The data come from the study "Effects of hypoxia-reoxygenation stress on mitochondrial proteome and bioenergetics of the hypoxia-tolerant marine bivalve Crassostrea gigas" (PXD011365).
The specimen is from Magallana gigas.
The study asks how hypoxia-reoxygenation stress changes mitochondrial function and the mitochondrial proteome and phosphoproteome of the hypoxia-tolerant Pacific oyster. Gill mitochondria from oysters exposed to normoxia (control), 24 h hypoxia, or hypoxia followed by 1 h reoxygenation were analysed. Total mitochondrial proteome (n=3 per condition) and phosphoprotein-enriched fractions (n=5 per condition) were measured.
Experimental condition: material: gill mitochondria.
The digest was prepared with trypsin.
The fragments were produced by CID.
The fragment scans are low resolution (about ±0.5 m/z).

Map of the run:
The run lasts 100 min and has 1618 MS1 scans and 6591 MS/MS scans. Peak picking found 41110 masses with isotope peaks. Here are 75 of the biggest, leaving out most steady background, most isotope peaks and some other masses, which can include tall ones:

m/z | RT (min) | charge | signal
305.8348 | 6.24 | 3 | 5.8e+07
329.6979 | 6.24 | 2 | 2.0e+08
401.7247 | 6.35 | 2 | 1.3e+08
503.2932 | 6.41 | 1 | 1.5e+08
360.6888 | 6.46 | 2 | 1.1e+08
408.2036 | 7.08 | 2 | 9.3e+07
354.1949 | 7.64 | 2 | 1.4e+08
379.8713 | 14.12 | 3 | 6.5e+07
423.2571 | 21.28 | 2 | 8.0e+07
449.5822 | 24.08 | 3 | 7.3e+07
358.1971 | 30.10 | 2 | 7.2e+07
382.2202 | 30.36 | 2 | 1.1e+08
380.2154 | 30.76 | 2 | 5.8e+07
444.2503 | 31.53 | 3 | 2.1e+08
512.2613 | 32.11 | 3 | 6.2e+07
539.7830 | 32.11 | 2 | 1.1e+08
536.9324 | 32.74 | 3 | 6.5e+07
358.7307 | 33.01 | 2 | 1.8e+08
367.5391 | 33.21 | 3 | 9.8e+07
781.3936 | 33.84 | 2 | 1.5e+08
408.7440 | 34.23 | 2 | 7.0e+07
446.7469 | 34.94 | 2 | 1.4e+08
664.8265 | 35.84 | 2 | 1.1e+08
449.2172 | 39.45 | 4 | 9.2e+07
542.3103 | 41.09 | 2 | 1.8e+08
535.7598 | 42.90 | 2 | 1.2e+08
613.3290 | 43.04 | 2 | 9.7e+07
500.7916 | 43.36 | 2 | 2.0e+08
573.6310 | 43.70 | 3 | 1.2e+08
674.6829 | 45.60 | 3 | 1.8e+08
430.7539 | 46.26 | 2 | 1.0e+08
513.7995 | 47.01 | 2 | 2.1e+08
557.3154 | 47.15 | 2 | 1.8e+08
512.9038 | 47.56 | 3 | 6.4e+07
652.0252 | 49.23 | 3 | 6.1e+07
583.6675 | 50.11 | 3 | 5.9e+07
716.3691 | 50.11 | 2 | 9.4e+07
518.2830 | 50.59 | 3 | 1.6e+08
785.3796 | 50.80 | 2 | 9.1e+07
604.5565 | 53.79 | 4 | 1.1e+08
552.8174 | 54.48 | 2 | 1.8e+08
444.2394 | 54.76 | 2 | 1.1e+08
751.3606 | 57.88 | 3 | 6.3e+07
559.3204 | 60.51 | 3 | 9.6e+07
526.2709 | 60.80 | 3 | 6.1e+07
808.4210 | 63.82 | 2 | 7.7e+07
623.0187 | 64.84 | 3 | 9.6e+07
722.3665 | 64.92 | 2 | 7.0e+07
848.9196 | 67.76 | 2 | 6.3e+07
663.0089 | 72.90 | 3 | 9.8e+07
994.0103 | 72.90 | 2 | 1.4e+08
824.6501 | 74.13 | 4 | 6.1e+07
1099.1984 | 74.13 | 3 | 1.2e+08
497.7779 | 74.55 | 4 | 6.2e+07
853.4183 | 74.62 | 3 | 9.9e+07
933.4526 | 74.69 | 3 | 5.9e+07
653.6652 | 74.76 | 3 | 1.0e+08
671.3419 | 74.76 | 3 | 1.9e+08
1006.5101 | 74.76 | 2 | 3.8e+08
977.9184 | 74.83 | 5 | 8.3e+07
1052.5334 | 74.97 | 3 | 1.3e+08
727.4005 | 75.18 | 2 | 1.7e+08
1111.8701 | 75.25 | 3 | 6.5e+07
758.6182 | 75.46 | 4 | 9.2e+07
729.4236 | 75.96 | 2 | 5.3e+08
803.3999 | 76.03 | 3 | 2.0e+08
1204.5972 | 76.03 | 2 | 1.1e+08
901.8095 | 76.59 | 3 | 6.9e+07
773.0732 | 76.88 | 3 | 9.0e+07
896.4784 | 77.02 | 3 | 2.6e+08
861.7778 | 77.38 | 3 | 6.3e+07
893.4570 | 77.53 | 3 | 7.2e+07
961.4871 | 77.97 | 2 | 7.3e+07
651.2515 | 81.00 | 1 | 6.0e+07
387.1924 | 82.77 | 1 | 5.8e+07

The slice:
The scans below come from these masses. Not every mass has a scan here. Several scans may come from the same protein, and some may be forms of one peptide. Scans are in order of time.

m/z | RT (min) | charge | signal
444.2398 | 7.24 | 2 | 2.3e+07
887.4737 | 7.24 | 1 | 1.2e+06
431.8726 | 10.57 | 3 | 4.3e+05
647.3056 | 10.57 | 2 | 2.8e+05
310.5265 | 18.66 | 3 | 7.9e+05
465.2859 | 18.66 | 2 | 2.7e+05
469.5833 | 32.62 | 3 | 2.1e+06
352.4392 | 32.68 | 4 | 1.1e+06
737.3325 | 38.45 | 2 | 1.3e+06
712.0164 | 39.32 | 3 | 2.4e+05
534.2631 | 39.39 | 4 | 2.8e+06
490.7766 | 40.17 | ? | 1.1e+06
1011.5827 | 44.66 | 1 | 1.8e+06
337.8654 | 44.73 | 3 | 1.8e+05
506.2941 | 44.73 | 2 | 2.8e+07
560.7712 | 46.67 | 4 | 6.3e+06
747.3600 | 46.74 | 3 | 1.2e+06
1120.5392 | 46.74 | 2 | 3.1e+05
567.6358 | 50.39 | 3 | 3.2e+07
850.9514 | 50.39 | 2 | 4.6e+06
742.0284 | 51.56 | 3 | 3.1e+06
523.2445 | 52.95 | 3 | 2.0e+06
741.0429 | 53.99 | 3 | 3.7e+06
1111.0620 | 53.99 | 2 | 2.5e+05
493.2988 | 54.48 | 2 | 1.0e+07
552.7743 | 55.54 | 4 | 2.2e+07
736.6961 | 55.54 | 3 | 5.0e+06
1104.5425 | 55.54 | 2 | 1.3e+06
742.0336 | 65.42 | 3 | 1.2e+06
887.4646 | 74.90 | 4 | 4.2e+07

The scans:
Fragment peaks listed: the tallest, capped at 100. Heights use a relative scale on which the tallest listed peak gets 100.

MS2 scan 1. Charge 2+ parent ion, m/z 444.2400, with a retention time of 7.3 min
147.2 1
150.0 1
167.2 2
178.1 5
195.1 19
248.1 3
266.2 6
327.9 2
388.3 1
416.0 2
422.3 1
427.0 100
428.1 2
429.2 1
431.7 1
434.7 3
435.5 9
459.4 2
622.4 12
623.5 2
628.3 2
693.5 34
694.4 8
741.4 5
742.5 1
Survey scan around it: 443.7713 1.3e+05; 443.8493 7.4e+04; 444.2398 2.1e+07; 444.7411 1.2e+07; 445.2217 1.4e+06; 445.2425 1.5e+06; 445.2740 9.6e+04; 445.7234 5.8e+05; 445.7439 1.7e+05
Leading candidate: GHAYAGAIK
Estimated confidence: very strong, 99%
Source protein: Uncharacterized protein (A0A8W8MH17, Magallana gigas)
Labelled peaks: 147.2 = y1; 167.2 = a2; 178.1 = b2-NH3; 195.1 = b2; 248.1 = b3-H2O; 266.2 = b3; 416.0 = y8 2+; 435.5 = p-H2O 2+; 622.4 = y6; 623.5 = y6 13C; 628.3 = b7; 693.5 = y7; 694.4 = y7 13C; 741.4 = b8; 742.5 = b8 13C

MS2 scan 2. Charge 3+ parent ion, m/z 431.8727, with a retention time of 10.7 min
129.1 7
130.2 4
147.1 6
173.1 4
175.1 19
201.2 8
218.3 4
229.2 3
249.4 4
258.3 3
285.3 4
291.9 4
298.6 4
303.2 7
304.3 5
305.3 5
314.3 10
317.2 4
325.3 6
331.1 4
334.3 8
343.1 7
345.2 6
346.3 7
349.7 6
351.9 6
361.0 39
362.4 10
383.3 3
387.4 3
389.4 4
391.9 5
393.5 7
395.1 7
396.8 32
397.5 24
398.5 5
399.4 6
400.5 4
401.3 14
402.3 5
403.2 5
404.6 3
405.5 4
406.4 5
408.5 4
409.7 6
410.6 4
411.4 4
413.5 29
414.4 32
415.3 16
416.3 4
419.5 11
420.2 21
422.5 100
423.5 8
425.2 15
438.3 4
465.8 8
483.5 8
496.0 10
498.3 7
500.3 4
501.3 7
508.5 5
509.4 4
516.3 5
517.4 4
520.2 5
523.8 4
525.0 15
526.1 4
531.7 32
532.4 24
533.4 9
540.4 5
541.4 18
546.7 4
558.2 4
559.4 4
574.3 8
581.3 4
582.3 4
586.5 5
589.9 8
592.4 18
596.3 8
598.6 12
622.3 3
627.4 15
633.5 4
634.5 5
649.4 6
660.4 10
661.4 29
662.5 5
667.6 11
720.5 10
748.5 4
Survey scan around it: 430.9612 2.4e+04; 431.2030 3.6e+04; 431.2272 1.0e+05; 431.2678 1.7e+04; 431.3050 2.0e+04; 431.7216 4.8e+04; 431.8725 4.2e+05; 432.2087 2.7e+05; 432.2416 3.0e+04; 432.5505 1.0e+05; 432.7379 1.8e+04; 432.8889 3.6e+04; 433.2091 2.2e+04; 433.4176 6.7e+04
Leading candidate: REDPEASYAQK
Estimated confidence: very strong, 99%
Source protein: Acyl-CoA synthetase short-chain family member 3, mitochondrial (A0A8W8N0W1, Magallana gigas)
Labelled peaks: 147.1 = y1; 201.2 = b3 2+; 314.3 = b5 2+; 334.3 = y6 2+; 346.3 = y3; 401.3 = b3; 402.3 = b3 13C; 496.0 = y9-H2O 2+; 498.3 = b4; 596.3 = y5; 627.4 = b5; 667.6 = y6

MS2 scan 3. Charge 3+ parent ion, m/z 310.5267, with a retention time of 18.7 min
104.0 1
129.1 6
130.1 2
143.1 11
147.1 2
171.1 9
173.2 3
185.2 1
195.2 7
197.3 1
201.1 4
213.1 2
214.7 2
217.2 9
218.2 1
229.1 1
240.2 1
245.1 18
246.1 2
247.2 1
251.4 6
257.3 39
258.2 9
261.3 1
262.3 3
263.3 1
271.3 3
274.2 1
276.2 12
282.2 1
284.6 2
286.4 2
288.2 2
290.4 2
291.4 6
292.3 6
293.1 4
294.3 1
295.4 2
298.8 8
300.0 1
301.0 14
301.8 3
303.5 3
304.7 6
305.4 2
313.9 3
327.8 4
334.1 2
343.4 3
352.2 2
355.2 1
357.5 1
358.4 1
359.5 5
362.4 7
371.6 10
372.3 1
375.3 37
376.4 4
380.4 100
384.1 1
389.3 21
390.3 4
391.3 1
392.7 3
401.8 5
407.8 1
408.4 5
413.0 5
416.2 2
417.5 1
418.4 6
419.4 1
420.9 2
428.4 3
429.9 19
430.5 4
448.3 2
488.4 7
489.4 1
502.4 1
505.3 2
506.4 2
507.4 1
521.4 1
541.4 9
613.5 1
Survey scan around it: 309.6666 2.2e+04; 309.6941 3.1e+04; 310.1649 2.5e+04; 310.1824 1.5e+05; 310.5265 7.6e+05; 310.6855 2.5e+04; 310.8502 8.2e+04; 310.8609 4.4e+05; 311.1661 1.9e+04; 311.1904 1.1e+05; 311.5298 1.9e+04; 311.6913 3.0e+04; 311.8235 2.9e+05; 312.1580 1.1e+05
Leading candidate: AVKEILEK
Estimated confidence: very strong, 99%
Source protein: Amine oxidase (A0A8W8I352, Magallana gigas)
Labelled peaks: 143.1 = a2; 147.1 = y1; 171.1 = b2; 276.2 = y2; 380.4 = y6 2+; 389.3 = y3; 390.3 = y3 13C; 428.4 = b4; 429.9 = y7 2+; 541.4 = b5

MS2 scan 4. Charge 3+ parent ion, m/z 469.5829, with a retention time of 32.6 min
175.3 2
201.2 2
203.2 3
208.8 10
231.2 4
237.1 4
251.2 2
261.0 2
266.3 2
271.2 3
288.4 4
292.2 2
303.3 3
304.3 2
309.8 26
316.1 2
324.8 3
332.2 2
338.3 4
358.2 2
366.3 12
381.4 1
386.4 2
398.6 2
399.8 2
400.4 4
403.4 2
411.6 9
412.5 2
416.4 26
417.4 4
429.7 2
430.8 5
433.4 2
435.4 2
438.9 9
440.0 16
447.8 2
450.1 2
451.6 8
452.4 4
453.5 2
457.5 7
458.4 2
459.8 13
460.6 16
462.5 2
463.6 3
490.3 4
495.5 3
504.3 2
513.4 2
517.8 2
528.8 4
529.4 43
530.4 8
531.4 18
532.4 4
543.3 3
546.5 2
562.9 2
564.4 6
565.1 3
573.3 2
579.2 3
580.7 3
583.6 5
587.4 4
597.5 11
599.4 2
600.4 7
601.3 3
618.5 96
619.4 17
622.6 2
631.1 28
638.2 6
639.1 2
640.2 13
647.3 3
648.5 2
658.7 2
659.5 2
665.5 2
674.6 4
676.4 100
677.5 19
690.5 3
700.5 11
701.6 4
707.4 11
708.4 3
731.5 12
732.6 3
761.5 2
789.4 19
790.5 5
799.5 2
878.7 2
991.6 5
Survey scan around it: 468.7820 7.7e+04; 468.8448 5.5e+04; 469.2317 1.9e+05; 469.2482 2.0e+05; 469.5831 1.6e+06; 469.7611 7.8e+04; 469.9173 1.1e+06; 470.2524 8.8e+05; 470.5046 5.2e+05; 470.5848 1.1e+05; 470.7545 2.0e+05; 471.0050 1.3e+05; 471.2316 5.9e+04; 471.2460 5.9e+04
Leading candidate: RNEEFISDLRK
Estimated confidence: very strong, 99%
Source protein: Alkylglycerone-phosphate synthase (CGI_10012466, K1QVW3, Magallana gigas)
Labelled peaks: 208.8 = y3 2+; 271.2 = b2; 303.3 = y2; 309.8 = y5 2+; 366.3 = y6 2+; 416.4 = y3; 417.4 = y3 13C; 438.9 = b7 2+; 440.0 = y7 2+; 529.4 = b4; 530.4 = b4 13C; 531.4 = y4; 532.4 = y4 13C; 618.5 = y5; 619.4 = y5 13C; 631.1 = b10 2+; 676.4 = b5; 677.5 = b5 13C; 731.5 = y6; 732.6 = y6 13C; 789.4 = b6; 790.5 = b6 13C; 991.6 = b8

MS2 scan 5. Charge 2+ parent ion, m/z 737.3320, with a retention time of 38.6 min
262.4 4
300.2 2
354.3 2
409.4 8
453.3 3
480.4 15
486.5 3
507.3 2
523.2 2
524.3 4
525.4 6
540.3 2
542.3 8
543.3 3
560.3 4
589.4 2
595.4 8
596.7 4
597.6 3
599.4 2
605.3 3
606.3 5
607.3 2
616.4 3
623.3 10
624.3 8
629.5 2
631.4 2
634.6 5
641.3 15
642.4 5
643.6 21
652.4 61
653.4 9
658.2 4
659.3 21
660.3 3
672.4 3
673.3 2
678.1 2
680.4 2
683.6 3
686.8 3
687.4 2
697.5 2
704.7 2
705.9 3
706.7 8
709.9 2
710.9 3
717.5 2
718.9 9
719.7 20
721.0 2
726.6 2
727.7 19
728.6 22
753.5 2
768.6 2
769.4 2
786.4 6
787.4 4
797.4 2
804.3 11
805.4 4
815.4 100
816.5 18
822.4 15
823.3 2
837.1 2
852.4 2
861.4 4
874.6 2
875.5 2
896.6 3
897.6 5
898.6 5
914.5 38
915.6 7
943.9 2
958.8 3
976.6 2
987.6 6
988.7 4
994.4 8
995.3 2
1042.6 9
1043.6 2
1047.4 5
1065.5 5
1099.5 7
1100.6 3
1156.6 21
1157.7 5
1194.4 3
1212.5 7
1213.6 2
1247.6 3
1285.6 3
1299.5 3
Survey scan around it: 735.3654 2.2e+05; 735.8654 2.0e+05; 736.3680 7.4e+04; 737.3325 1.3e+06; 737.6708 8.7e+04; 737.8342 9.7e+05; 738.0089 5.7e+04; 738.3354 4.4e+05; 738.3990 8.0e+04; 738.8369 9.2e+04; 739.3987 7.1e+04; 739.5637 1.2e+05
Leading candidate: TSEGGQVYGDAFSR
Estimated confidence: very strong, 99%
Source protein: Acyl-CoA synthetase short-chain family member 3, mitochondrial (A0A8W8N0W1, Magallana gigas)
Labelled peaks: 300.2 = b3-H2O; 409.4 = y3; 480.4 = y4; 542.3 = b6-H2O; 560.3 = b6; 595.4 = y5; 641.3 = b7-H2O; 643.6 = y12 2+; 652.4 = y6; 653.4 = y6 13C; 659.3 = b7; 660.3 = b7 13C; 728.6 = p-H2O 2+; 797.4 = y7-H2O; 815.4 = y7; 816.5 = y7 13C; 822.4 = b8; 823.3 = b8 13C; 861.4 = b9-H2O; 896.6 = y8-H2O; 914.5 = y8; 915.6 = y8 13C; 994.4 = b10; 995.3 = b10 13C; 1042.6 = y9; 1043.6 = y9 13C; 1065.5 = b11; 1099.5 = y10; 1100.6 = y10 13C; 1156.6 = y11; 1157.7 = y11 13C; 1212.5 = b12; 1213.6 = b12 13C; 1285.6 = y12

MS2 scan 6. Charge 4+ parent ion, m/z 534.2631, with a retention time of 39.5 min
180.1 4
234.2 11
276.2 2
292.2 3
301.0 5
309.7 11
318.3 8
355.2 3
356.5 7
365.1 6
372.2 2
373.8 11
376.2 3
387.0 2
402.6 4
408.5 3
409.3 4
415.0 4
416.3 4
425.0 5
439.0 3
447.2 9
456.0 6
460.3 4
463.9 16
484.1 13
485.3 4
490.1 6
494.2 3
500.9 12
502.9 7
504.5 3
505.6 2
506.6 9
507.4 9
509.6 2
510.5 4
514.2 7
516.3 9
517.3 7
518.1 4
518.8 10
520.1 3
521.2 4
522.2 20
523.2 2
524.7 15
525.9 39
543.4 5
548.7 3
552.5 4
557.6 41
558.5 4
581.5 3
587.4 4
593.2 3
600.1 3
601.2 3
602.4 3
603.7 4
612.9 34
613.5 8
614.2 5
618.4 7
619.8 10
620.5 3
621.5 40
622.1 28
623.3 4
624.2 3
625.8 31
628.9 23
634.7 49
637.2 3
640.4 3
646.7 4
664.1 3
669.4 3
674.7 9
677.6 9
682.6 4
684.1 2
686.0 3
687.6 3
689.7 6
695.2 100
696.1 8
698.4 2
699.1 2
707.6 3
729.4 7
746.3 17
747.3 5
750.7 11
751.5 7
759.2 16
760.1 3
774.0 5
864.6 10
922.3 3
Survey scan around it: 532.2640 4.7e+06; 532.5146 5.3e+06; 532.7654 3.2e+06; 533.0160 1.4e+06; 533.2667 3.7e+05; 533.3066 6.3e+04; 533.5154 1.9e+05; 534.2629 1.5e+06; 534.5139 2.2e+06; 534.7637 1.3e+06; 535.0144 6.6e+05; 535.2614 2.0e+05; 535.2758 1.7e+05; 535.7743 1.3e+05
Leading candidate: LM[Oxidation]DNQQFQFGHALKPESK
Estimated confidence: very strong, 99%
Source protein: Alkylglycerone-phosphate synthase (CGI_10012466, K1QVW3, Magallana gigas)
Labelled peaks: 234.2 = y2; 309.7 = b5 2+; 373.8 = b6 2+; 376.2 = b3; 460.3 = y4; 463.9 = y12 3+; 484.1 = y9 2+; 490.1 = b4; 506.6 = y13 3+; 557.6 = y10 2+; 613.5 = b10 2+; 618.4 = b5; 621.5 = y11 2+; 625.8 = y16 3+; 634.7 = b16 3+; 695.2 = y12 2+; 746.3 = b6; 747.3 = b6 13C; 759.2 = y13 2+

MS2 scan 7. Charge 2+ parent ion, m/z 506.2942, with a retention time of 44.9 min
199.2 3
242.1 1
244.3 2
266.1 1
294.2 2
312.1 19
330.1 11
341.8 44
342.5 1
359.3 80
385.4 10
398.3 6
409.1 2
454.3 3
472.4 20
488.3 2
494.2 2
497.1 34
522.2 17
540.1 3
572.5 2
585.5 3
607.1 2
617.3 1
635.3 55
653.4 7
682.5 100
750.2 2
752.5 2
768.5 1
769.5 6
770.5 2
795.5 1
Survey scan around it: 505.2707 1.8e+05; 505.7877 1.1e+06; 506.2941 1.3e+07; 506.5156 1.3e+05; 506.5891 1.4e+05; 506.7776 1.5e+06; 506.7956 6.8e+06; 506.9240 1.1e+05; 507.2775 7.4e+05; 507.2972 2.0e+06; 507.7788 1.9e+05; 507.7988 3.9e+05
Leading candidate: ESIPIIPSR
Estimated confidence: very strong, 99%
Source protein: glutamate dehydrogenase [NAD(P)(+)] (CGI_10017227, K1QRQ2, Magallana gigas)
Labelled peaks: 199.2 = b2-H2O; 312.1 = b3-H2O; 330.1 = b3; 341.8 = y6 2+; 359.3 = y3; 398.3 = y7 2+; 454.3 = y4-H2O; 472.4 = y4; 497.1 = p-H2O 2+; 585.5 = y5; 653.4 = b6; 682.5 = y6

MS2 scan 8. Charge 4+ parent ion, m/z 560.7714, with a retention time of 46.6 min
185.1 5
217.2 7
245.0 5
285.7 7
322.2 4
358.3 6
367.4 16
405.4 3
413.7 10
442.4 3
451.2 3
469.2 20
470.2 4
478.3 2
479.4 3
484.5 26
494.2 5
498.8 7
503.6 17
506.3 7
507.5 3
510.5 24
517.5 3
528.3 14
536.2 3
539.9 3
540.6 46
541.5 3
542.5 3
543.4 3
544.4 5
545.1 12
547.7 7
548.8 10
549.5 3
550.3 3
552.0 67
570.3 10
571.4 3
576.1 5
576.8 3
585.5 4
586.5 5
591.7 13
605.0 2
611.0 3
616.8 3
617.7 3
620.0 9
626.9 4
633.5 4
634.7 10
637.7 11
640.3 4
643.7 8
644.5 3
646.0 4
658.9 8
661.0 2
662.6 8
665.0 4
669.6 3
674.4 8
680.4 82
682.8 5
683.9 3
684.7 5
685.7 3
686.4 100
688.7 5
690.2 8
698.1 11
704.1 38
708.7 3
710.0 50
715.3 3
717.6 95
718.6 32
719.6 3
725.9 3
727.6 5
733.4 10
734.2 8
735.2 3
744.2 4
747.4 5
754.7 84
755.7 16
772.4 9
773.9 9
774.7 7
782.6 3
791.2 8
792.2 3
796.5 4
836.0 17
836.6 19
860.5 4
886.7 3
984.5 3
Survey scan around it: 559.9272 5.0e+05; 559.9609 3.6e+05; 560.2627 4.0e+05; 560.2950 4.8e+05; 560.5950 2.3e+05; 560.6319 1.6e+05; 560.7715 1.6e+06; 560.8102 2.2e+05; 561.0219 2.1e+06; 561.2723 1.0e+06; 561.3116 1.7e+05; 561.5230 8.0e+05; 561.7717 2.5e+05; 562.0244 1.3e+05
Leading candidate: IAGASEKDIVHSGLEYTM[Oxidation]M[Oxidation]R
Estimated confidence: very strong, 99%
Source protein: glutamate dehydrogenase [NAD(P)(+)] (CGI_10017227, K1QRQ2, Magallana gigas)
Labelled peaks: 185.1 = b2; 322.2 = y2; 367.4 = y5 2+; 469.2 = y3; 470.2 = y3 13C; 503.6 = b15 3+; 570.3 = y4; 571.4 = y4 13C; 591.7 = b17 3+; 643.7 = y16 3+; 686.4 = y18 3+; 690.2 = b14 2+; 710.0 = y19 3+; 733.4 = y5; 754.7 = b15 2+; 772.4 = b8; 836.0 = b16 2+; 984.5 = b10

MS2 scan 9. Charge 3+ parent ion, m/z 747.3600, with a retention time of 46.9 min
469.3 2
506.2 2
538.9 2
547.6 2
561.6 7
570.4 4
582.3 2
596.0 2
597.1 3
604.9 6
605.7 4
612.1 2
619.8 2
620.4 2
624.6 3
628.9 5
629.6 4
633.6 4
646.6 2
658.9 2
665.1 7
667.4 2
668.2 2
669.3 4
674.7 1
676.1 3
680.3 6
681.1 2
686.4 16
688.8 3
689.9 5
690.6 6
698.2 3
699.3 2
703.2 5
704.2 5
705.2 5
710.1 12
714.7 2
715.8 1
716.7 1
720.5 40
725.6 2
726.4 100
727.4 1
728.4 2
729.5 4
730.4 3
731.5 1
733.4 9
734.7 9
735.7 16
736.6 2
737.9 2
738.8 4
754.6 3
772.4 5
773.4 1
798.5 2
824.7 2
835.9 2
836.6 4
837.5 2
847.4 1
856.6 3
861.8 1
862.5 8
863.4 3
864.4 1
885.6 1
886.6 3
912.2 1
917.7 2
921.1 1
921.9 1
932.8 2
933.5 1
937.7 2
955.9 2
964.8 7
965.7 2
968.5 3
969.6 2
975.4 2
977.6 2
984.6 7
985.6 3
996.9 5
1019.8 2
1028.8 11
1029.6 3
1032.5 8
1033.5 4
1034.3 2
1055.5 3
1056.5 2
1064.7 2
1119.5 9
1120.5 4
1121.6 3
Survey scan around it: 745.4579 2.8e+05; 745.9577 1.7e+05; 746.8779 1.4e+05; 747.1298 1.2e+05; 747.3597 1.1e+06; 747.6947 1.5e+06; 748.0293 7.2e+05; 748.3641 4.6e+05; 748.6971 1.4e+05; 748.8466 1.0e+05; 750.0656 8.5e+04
Same neutral mass as scan 8, at another charge and at about the same time. Recurring here: scan 8's b8, b10, y5, y18 3+ and y19 3+.
Leading candidate: IAGASEKDIVHSGLEYTM[Oxidation]M[Oxidation]R
Estimated confidence: very strong, 99%
Source protein: glutamate dehydrogenase [NAD(P)(+)] (CGI_10017227, K1QRQ2, Magallana gigas)
Labelled peaks: 686.4 = y18 3+; 710.1 = y19 3+; 733.4 = y5; 734.7 = y12 2+; 772.4 = b8; 773.4 = b8 13C; 862.5 = y6; 863.4 = y6 13C; 984.6 = b10; 985.6 = b10 13C; 1028.8 = y18 2+; 1032.5 = y8; 1119.5 = y9; 1120.5 = y9 13C

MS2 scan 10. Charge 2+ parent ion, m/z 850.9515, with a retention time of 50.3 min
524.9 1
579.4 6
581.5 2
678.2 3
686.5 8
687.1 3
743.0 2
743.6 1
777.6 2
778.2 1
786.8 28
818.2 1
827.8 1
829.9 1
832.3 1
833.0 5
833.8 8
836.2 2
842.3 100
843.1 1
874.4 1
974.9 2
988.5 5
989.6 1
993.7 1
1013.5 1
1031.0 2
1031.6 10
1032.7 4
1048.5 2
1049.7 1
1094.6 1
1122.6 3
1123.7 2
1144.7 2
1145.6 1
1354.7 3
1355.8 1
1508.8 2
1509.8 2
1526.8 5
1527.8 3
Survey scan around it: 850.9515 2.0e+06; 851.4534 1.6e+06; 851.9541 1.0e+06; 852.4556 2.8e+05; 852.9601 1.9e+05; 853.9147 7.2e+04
Leading candidate: ESIPIIPSREFQER
Estimated confidence: very strong, 99%
Source protein: glutamate dehydrogenase [NAD(P)(+)] (CGI_10017227, K1QRQ2, Magallana gigas)
Labelled peaks: 579.4 = y4; 686.5 = y11 2+; 786.8 = y13 2+; 842.3 = p-H2O 2+; 1031.6 = y8-NH3; 1032.7 = y8-NH3 13C; 1048.5 = y8; 1049.7 = y8 13C; 1122.6 = b10; 1123.7 = b10 13C; 1144.7 = y9-NH3; 1145.6 = y9-NH3 13C; 1354.7 = y11-NH3; 1355.8 = y11-NH3 13C; 1526.8 = b13; 1527.8 = b13 13C

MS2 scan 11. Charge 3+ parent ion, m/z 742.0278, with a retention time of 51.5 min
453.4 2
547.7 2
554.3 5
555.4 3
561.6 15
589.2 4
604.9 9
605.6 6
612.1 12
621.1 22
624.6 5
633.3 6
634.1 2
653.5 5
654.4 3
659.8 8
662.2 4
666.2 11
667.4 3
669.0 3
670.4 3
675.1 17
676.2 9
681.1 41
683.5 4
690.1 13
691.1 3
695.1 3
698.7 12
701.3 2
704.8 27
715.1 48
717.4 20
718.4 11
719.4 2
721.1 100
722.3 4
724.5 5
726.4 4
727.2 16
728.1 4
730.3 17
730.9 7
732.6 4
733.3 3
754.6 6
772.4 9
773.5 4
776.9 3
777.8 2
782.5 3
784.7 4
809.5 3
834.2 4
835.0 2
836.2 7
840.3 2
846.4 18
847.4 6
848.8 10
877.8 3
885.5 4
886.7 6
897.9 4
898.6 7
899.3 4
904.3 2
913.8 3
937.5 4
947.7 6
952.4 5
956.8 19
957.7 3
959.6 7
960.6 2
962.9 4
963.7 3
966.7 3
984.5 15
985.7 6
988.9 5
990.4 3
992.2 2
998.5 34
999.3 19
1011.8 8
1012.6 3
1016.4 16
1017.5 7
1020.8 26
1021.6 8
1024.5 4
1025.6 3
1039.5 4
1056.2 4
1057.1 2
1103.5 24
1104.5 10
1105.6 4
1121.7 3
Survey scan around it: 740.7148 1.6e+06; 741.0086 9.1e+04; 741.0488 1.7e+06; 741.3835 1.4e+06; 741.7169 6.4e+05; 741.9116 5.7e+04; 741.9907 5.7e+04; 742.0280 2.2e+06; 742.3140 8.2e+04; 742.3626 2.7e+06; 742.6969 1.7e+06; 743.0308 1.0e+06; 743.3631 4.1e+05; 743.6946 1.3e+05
Against scan 8, the neutral mass is about 15.99 Da lighter. Shared peaks include that scan's b8, b10 and b14 2+. Shifted by that mass: that scan's y4 to 554.3, y5 to 717.4.
Leading candidate: IAGASEKDIVHSGLEYTMM[Oxidation]R
Estimated confidence: weak, 55%
Lower-ranked matches: IAGASEKDIVHSGLEYTM[Oxidation]MR [weak, 40%]
Positional isomers that this scan does not fully resolve.
Source protein: glutamate dehydrogenase [NAD(P)(+)] (CGI_10017227, K1QRQ2, Magallana gigas)
Labelled peaks for the first candidate: 554.3 = y4; 561.6 = b11 2+; 604.9 = b12 2+; 621.1 = y10 2+; 681.1 = y18 3+ or b14-H2O 2+; 690.1 = b14 2+; 717.4 = y5; 718.4 = y5 13C; 727.2 = y12 2+; 772.4 = b8; 773.5 = b8 13C; 846.4 = y6; 847.4 = y6 13C; 848.8 = y14 2+; 885.5 = b9; 956.8 = y16 2+; 984.5 = b10; 985.7 = b10 13C; 998.5 = y8-H2O; 999.3 = y8-H2O 13C; 1016.4 = y8; 1017.5 = y8 13C; 1020.8 = y18 2+; 1103.5 = y9; 1104.5 = y9 13C; 1121.7 = b11

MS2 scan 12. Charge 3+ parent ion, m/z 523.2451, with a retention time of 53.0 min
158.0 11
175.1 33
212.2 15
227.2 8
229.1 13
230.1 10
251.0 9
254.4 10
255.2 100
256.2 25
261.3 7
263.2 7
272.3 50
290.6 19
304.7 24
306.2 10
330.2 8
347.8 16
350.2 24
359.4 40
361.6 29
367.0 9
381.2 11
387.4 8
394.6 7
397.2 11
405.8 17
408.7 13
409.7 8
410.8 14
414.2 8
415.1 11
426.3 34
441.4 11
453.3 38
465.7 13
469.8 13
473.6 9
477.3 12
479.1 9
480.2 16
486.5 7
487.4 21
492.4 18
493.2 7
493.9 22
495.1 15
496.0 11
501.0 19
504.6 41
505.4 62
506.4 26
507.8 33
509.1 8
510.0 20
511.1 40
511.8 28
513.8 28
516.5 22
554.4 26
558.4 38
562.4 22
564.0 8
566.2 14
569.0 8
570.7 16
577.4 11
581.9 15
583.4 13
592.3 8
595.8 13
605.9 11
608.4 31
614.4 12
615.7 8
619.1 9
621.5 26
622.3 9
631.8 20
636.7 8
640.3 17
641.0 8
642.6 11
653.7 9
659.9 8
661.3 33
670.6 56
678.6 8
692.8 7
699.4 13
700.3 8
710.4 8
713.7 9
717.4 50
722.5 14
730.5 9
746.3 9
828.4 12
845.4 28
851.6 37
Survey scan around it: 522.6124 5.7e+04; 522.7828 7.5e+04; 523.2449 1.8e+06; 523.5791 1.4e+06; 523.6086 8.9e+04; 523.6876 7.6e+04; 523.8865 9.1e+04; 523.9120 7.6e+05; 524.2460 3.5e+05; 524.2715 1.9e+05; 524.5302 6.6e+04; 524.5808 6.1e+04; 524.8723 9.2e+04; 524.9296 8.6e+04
Leading candidate: DIVHSGLEYTM[Oxidation]MR
Estimated confidence: strong, 90%
Lower-ranked matches: DIVHSGLEYTMM[Oxidation]R [very weak, 5%]
Positional isomers that this scan does not fully resolve.
Source protein: glutamate dehydrogenase [NAD(P)(+)] (CGI_10017227, K1QRQ2, Magallana gigas)
Labelled peaks for the first candidate: 175.1 = y1; 306.2 = y2; 359.4 = y5 2+; 426.3 = b8 2+; 453.3 = y3; 507.8 = b9 2+; 509.1 = y8 2+; 554.4 = y4; 558.4 = b10 2+; 670.6 = y11 2+; 699.4 = y5-H2O; 717.4 = y5; 722.5 = b7; 851.6 = b8

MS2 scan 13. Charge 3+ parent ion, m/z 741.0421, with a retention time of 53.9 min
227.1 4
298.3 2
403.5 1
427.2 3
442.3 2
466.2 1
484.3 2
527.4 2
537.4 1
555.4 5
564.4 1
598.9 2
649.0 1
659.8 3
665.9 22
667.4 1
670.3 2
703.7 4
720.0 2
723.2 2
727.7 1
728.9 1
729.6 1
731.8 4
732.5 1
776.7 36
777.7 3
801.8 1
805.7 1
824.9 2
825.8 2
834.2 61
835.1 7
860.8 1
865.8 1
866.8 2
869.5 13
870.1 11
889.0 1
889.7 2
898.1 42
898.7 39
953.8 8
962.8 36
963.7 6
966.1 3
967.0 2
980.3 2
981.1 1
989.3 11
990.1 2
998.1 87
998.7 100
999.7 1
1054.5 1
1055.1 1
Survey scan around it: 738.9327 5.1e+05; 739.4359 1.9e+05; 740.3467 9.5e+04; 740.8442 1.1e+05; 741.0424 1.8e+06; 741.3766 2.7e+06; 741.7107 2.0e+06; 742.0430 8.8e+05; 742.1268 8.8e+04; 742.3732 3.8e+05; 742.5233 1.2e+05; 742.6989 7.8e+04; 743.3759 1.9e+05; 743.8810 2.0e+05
Leading candidate: IIAEGAN[Deamidated]GPTTM[Oxidation]GADKIFLER
Estimated confidence: strong, 95%
Source protein: glutamate dehydrogenase [NAD(P)(+)] (CGI_10017227, K1QRQ2, Magallana gigas)
Labelled peaks: 227.1 = b2; 427.2 = b4; 527.4 = a6; 555.4 = b6; 665.9 = y19 3+; 670.3 = b7; 703.7 = y20 3+; 776.7 = y14 2+; 834.2 = y15 2+; 869.5 = y16 2+; 898.1 = y17 2+; 962.8 = y18 2+; 989.3 = y19-H2O 2+ or y19-NH3 2+; 998.1 = y19 2+

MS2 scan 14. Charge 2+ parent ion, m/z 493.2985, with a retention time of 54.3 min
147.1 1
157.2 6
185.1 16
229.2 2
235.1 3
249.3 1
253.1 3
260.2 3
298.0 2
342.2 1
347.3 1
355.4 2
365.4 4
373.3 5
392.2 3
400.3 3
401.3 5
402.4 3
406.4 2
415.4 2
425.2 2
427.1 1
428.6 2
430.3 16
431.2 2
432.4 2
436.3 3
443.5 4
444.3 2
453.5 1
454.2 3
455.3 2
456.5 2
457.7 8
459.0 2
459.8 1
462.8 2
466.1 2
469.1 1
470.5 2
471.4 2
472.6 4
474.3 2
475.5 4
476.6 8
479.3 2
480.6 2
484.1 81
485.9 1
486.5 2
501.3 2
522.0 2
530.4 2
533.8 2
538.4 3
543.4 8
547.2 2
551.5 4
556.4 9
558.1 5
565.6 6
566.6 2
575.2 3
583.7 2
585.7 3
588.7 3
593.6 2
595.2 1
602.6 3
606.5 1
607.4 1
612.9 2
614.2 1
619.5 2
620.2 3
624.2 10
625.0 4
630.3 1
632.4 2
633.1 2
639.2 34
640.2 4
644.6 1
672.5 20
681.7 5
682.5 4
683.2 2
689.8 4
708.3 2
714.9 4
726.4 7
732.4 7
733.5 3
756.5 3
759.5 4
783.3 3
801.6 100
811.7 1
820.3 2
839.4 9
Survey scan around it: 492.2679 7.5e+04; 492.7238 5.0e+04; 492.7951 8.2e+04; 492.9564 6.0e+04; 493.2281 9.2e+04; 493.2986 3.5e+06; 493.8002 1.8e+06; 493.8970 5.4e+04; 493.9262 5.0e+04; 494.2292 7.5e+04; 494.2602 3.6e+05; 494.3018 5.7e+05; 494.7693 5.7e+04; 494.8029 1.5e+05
Leading candidate: ALEEIGLIK
Estimated confidence: weak, 50%
Lower-ranked matches: ALEELGLIK [weak, 50%]
These differ only by I and L, which have the same mass.
Source protein: Uncharacterized protein (A0A8W8MH17, Magallana gigas)
Labelled peaks for the first candidate: 157.2 = a2; 185.1 = b2; 260.2 = y2; 373.3 = y3; 430.3 = y4; 431.2 = y4 13C; 484.1 = p-H2O 2+; 538.4 = b5-H2O; 543.4 = y5; 556.4 = b5; 672.5 = y6; 708.3 = b7-H2O; 726.4 = b7; 801.6 = y7; 839.4 = b8

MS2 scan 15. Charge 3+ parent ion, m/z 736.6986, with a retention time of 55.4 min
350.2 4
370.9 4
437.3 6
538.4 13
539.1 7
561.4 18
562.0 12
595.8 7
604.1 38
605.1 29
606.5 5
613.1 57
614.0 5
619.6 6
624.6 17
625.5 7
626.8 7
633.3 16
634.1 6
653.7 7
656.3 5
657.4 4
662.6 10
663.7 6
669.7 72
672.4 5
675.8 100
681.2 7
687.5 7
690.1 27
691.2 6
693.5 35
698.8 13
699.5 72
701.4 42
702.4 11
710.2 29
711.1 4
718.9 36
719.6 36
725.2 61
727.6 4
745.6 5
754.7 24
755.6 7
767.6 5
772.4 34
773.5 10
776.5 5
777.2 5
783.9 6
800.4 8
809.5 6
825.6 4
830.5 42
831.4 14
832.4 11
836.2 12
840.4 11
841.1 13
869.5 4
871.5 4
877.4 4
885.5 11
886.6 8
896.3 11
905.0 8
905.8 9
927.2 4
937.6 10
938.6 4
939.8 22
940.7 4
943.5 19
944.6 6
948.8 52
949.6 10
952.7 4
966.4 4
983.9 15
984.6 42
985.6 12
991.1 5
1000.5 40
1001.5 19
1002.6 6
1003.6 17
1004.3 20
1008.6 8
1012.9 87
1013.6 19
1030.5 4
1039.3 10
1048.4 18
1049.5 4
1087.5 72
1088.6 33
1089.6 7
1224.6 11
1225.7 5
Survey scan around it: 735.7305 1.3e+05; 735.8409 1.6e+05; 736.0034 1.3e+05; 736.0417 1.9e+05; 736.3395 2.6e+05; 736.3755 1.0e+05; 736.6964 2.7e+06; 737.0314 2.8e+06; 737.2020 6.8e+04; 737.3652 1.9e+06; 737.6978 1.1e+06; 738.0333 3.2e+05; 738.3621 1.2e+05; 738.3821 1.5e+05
Relative to scan 8, the neutral mass is about 31.98 Da lighter. Recurring here: scan 8's b8, b10, b14 2+, b15 2+ and b16 2+. Shifted by that mass, divided by the ion's charge: that scan's y3 to 437.3, y4 to 538.4, y5 to 701.4, y18 3+ to 675.8.
Leading candidate: IAGASEKDIVHSGLEYTMMR
Estimated confidence: very strong, 99%
Source protein: glutamate dehydrogenase [NAD(P)(+)] (CGI_10017227, K1QRQ2, Magallana gigas)
Labelled peaks: 437.3 = y3; 538.4 = y4; 561.4 = b11 2+; 613.1 = y10 2+; 624.6 = b13-H2O 2+; 633.3 = b13 2+; 662.6 = y11 2+; 675.8 = y18 3+; 690.1 = b14 2+; 701.4 = y5; 702.4 = y5 13C; 718.9 = y12 2+; 754.7 = b15 2+; 772.4 = b8; 773.5 = b8 13C; 776.5 = y13 2+; 830.5 = y6; 831.4 = y6 13C; 836.2 = b16 2+; 840.4 = y14 2+; 885.5 = b9; 905.0 = y15 2+; 943.5 = y7; 944.6 = y7 13C; 948.8 = y16 2+; 983.9 = y17 2+; 984.6 = b10; 985.6 = b10 13C; 1000.5 = y8; 1001.5 = y8 13C; 1003.6 = y18-H2O 2+; 1012.9 = y18 2+; 1048.4 = y19 2+; 1087.5 = y9; 1088.6 = y9 13C; 1224.6 = y10; 1225.7 = y10 13C

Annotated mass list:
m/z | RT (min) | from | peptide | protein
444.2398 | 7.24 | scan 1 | GHAYAGAIK | Uncharacterized protein (A0A8W8MH17)
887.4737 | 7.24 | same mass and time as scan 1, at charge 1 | GHAYAGAIK | Uncharacterized protein (A0A8W8MH17)
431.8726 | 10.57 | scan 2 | REDPEASYAQK | Acyl-CoA synthetase short-chain family member 3, mitochondrial (A0A8W8N0W1)
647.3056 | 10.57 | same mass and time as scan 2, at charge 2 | REDPEASYAQK | Acyl-CoA synthetase short-chain family member 3, mitochondrial (A0A8W8N0W1)
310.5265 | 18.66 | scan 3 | AVKEILEK | Amine oxidase (A0A8W8I352)
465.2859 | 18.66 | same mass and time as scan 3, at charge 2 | AVKEILEK | Amine oxidase (A0A8W8I352)
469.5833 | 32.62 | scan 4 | RNEEFISDLRK | Alkylglycerone-phosphate synthase (K1QVW3)
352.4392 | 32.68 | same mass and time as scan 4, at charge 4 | RNEEFISDLRK | Alkylglycerone-phosphate synthase (K1QVW3)
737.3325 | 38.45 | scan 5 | TSEGGQVYGDAFSR | Acyl-CoA synthetase short-chain family member 3, mitochondrial (A0A8W8N0W1)
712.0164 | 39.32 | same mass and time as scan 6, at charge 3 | LM[Oxidation]DNQQFQFGHALKPESK | Alkylglycerone-phosphate synthase (K1QVW3)
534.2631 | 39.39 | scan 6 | LM[Oxidation]DNQQFQFGHALKPESK | Alkylglycerone-phosphate synthase (K1QVW3)
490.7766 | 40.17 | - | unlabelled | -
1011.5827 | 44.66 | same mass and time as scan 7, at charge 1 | ESIPIIPSR | glutamate dehydrogenase [NAD(P)(+)] (K1QRQ2)
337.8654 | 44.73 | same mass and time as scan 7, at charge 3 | ESIPIIPSR | glutamate dehydrogenase [NAD(P)(+)] (K1QRQ2)
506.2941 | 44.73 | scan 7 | ESIPIIPSR | glutamate dehydrogenase [NAD(P)(+)] (K1QRQ2)
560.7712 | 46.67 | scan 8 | IAGASEKDIVHSGLEYTM[Oxidation]M[Oxidation]R | glutamate dehydrogenase [NAD(P)(+)] (K1QRQ2)
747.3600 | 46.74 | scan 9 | IAGASEKDIVHSGLEYTM[Oxidation]M[Oxidation]R | glutamate dehydrogenase [NAD(P)(+)] (K1QRQ2)
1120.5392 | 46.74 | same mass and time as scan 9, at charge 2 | IAGASEKDIVHSGLEYTM[Oxidation]M[Oxidation]R | glutamate dehydrogenase [NAD(P)(+)] (K1QRQ2)
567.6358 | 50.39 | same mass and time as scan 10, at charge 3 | ESIPIIPSREFQER | glutamate dehydrogenase [NAD(P)(+)] (K1QRQ2)
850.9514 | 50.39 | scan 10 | ESIPIIPSREFQER | glutamate dehydrogenase [NAD(P)(+)] (K1QRQ2)
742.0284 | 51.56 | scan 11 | IAGASEKDIVHSGLEYTMM[Oxidation]R (site uncertain) | glutamate dehydrogenase [NAD(P)(+)] (K1QRQ2)
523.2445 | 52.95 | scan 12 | DIVHSGLEYTM[Oxidation]MR (site uncertain) | glutamate dehydrogenase [NAD(P)(+)] (K1QRQ2)
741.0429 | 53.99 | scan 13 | IIAEGAN[Deamidated]GPTTM[Oxidation]GADKIFLER | glutamate dehydrogenase [NAD(P)(+)] (K1QRQ2)
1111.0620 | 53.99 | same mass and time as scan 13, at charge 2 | IIAEGAN[Deamidated]GPTTM[Oxidation]GADKIFLER | glutamate dehydrogenase [NAD(P)(+)] (K1QRQ2)
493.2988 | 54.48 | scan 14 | ALEEIGLIK (I or L uncertain) | Uncharacterized protein (A0A8W8MH17)
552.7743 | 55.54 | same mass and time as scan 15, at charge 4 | IAGASEKDIVHSGLEYTMMR | glutamate dehydrogenase [NAD(P)(+)] (K1QRQ2)
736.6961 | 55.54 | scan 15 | IAGASEKDIVHSGLEYTMMR | glutamate dehydrogenase [NAD(P)(+)] (K1QRQ2)
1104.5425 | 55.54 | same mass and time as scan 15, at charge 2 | IAGASEKDIVHSGLEYTMMR | glutamate dehydrogenase [NAD(P)(+)] (K1QRQ2)
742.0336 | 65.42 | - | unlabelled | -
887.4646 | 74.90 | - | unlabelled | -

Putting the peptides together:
- Scans 1 and 14: 2 peptides of Uncharacterized protein (A0A8W8MH17, Magallana gigas). These scans cover residues 94-111 of its 554 residues.
- Scans 2 and 5: 2 peptides of Acyl-CoA synthetase short-chain family member 3, mitochondrial (A0A8W8N0W1, Magallana gigas). These scans cover residues 38-51 and 385-395 of its 679 residues.
- Scans 4 and 6: 2 peptides of Alkylglycerone-phosphate synthase (CGI_10012466, K1QVW3, Magallana gigas). These scans cover residues 116-126 and 376-393 of its 620 residues.
- Scans 7, 8, 9, 10, 11, 12, 13 and 15: 5 peptides of glutamate dehydrogenase [NAD(P)(+)] (CGI_10017227, K1QRQ2, Magallana gigas). These scans cover residues 383-403 and 467-500 of its 542 residues.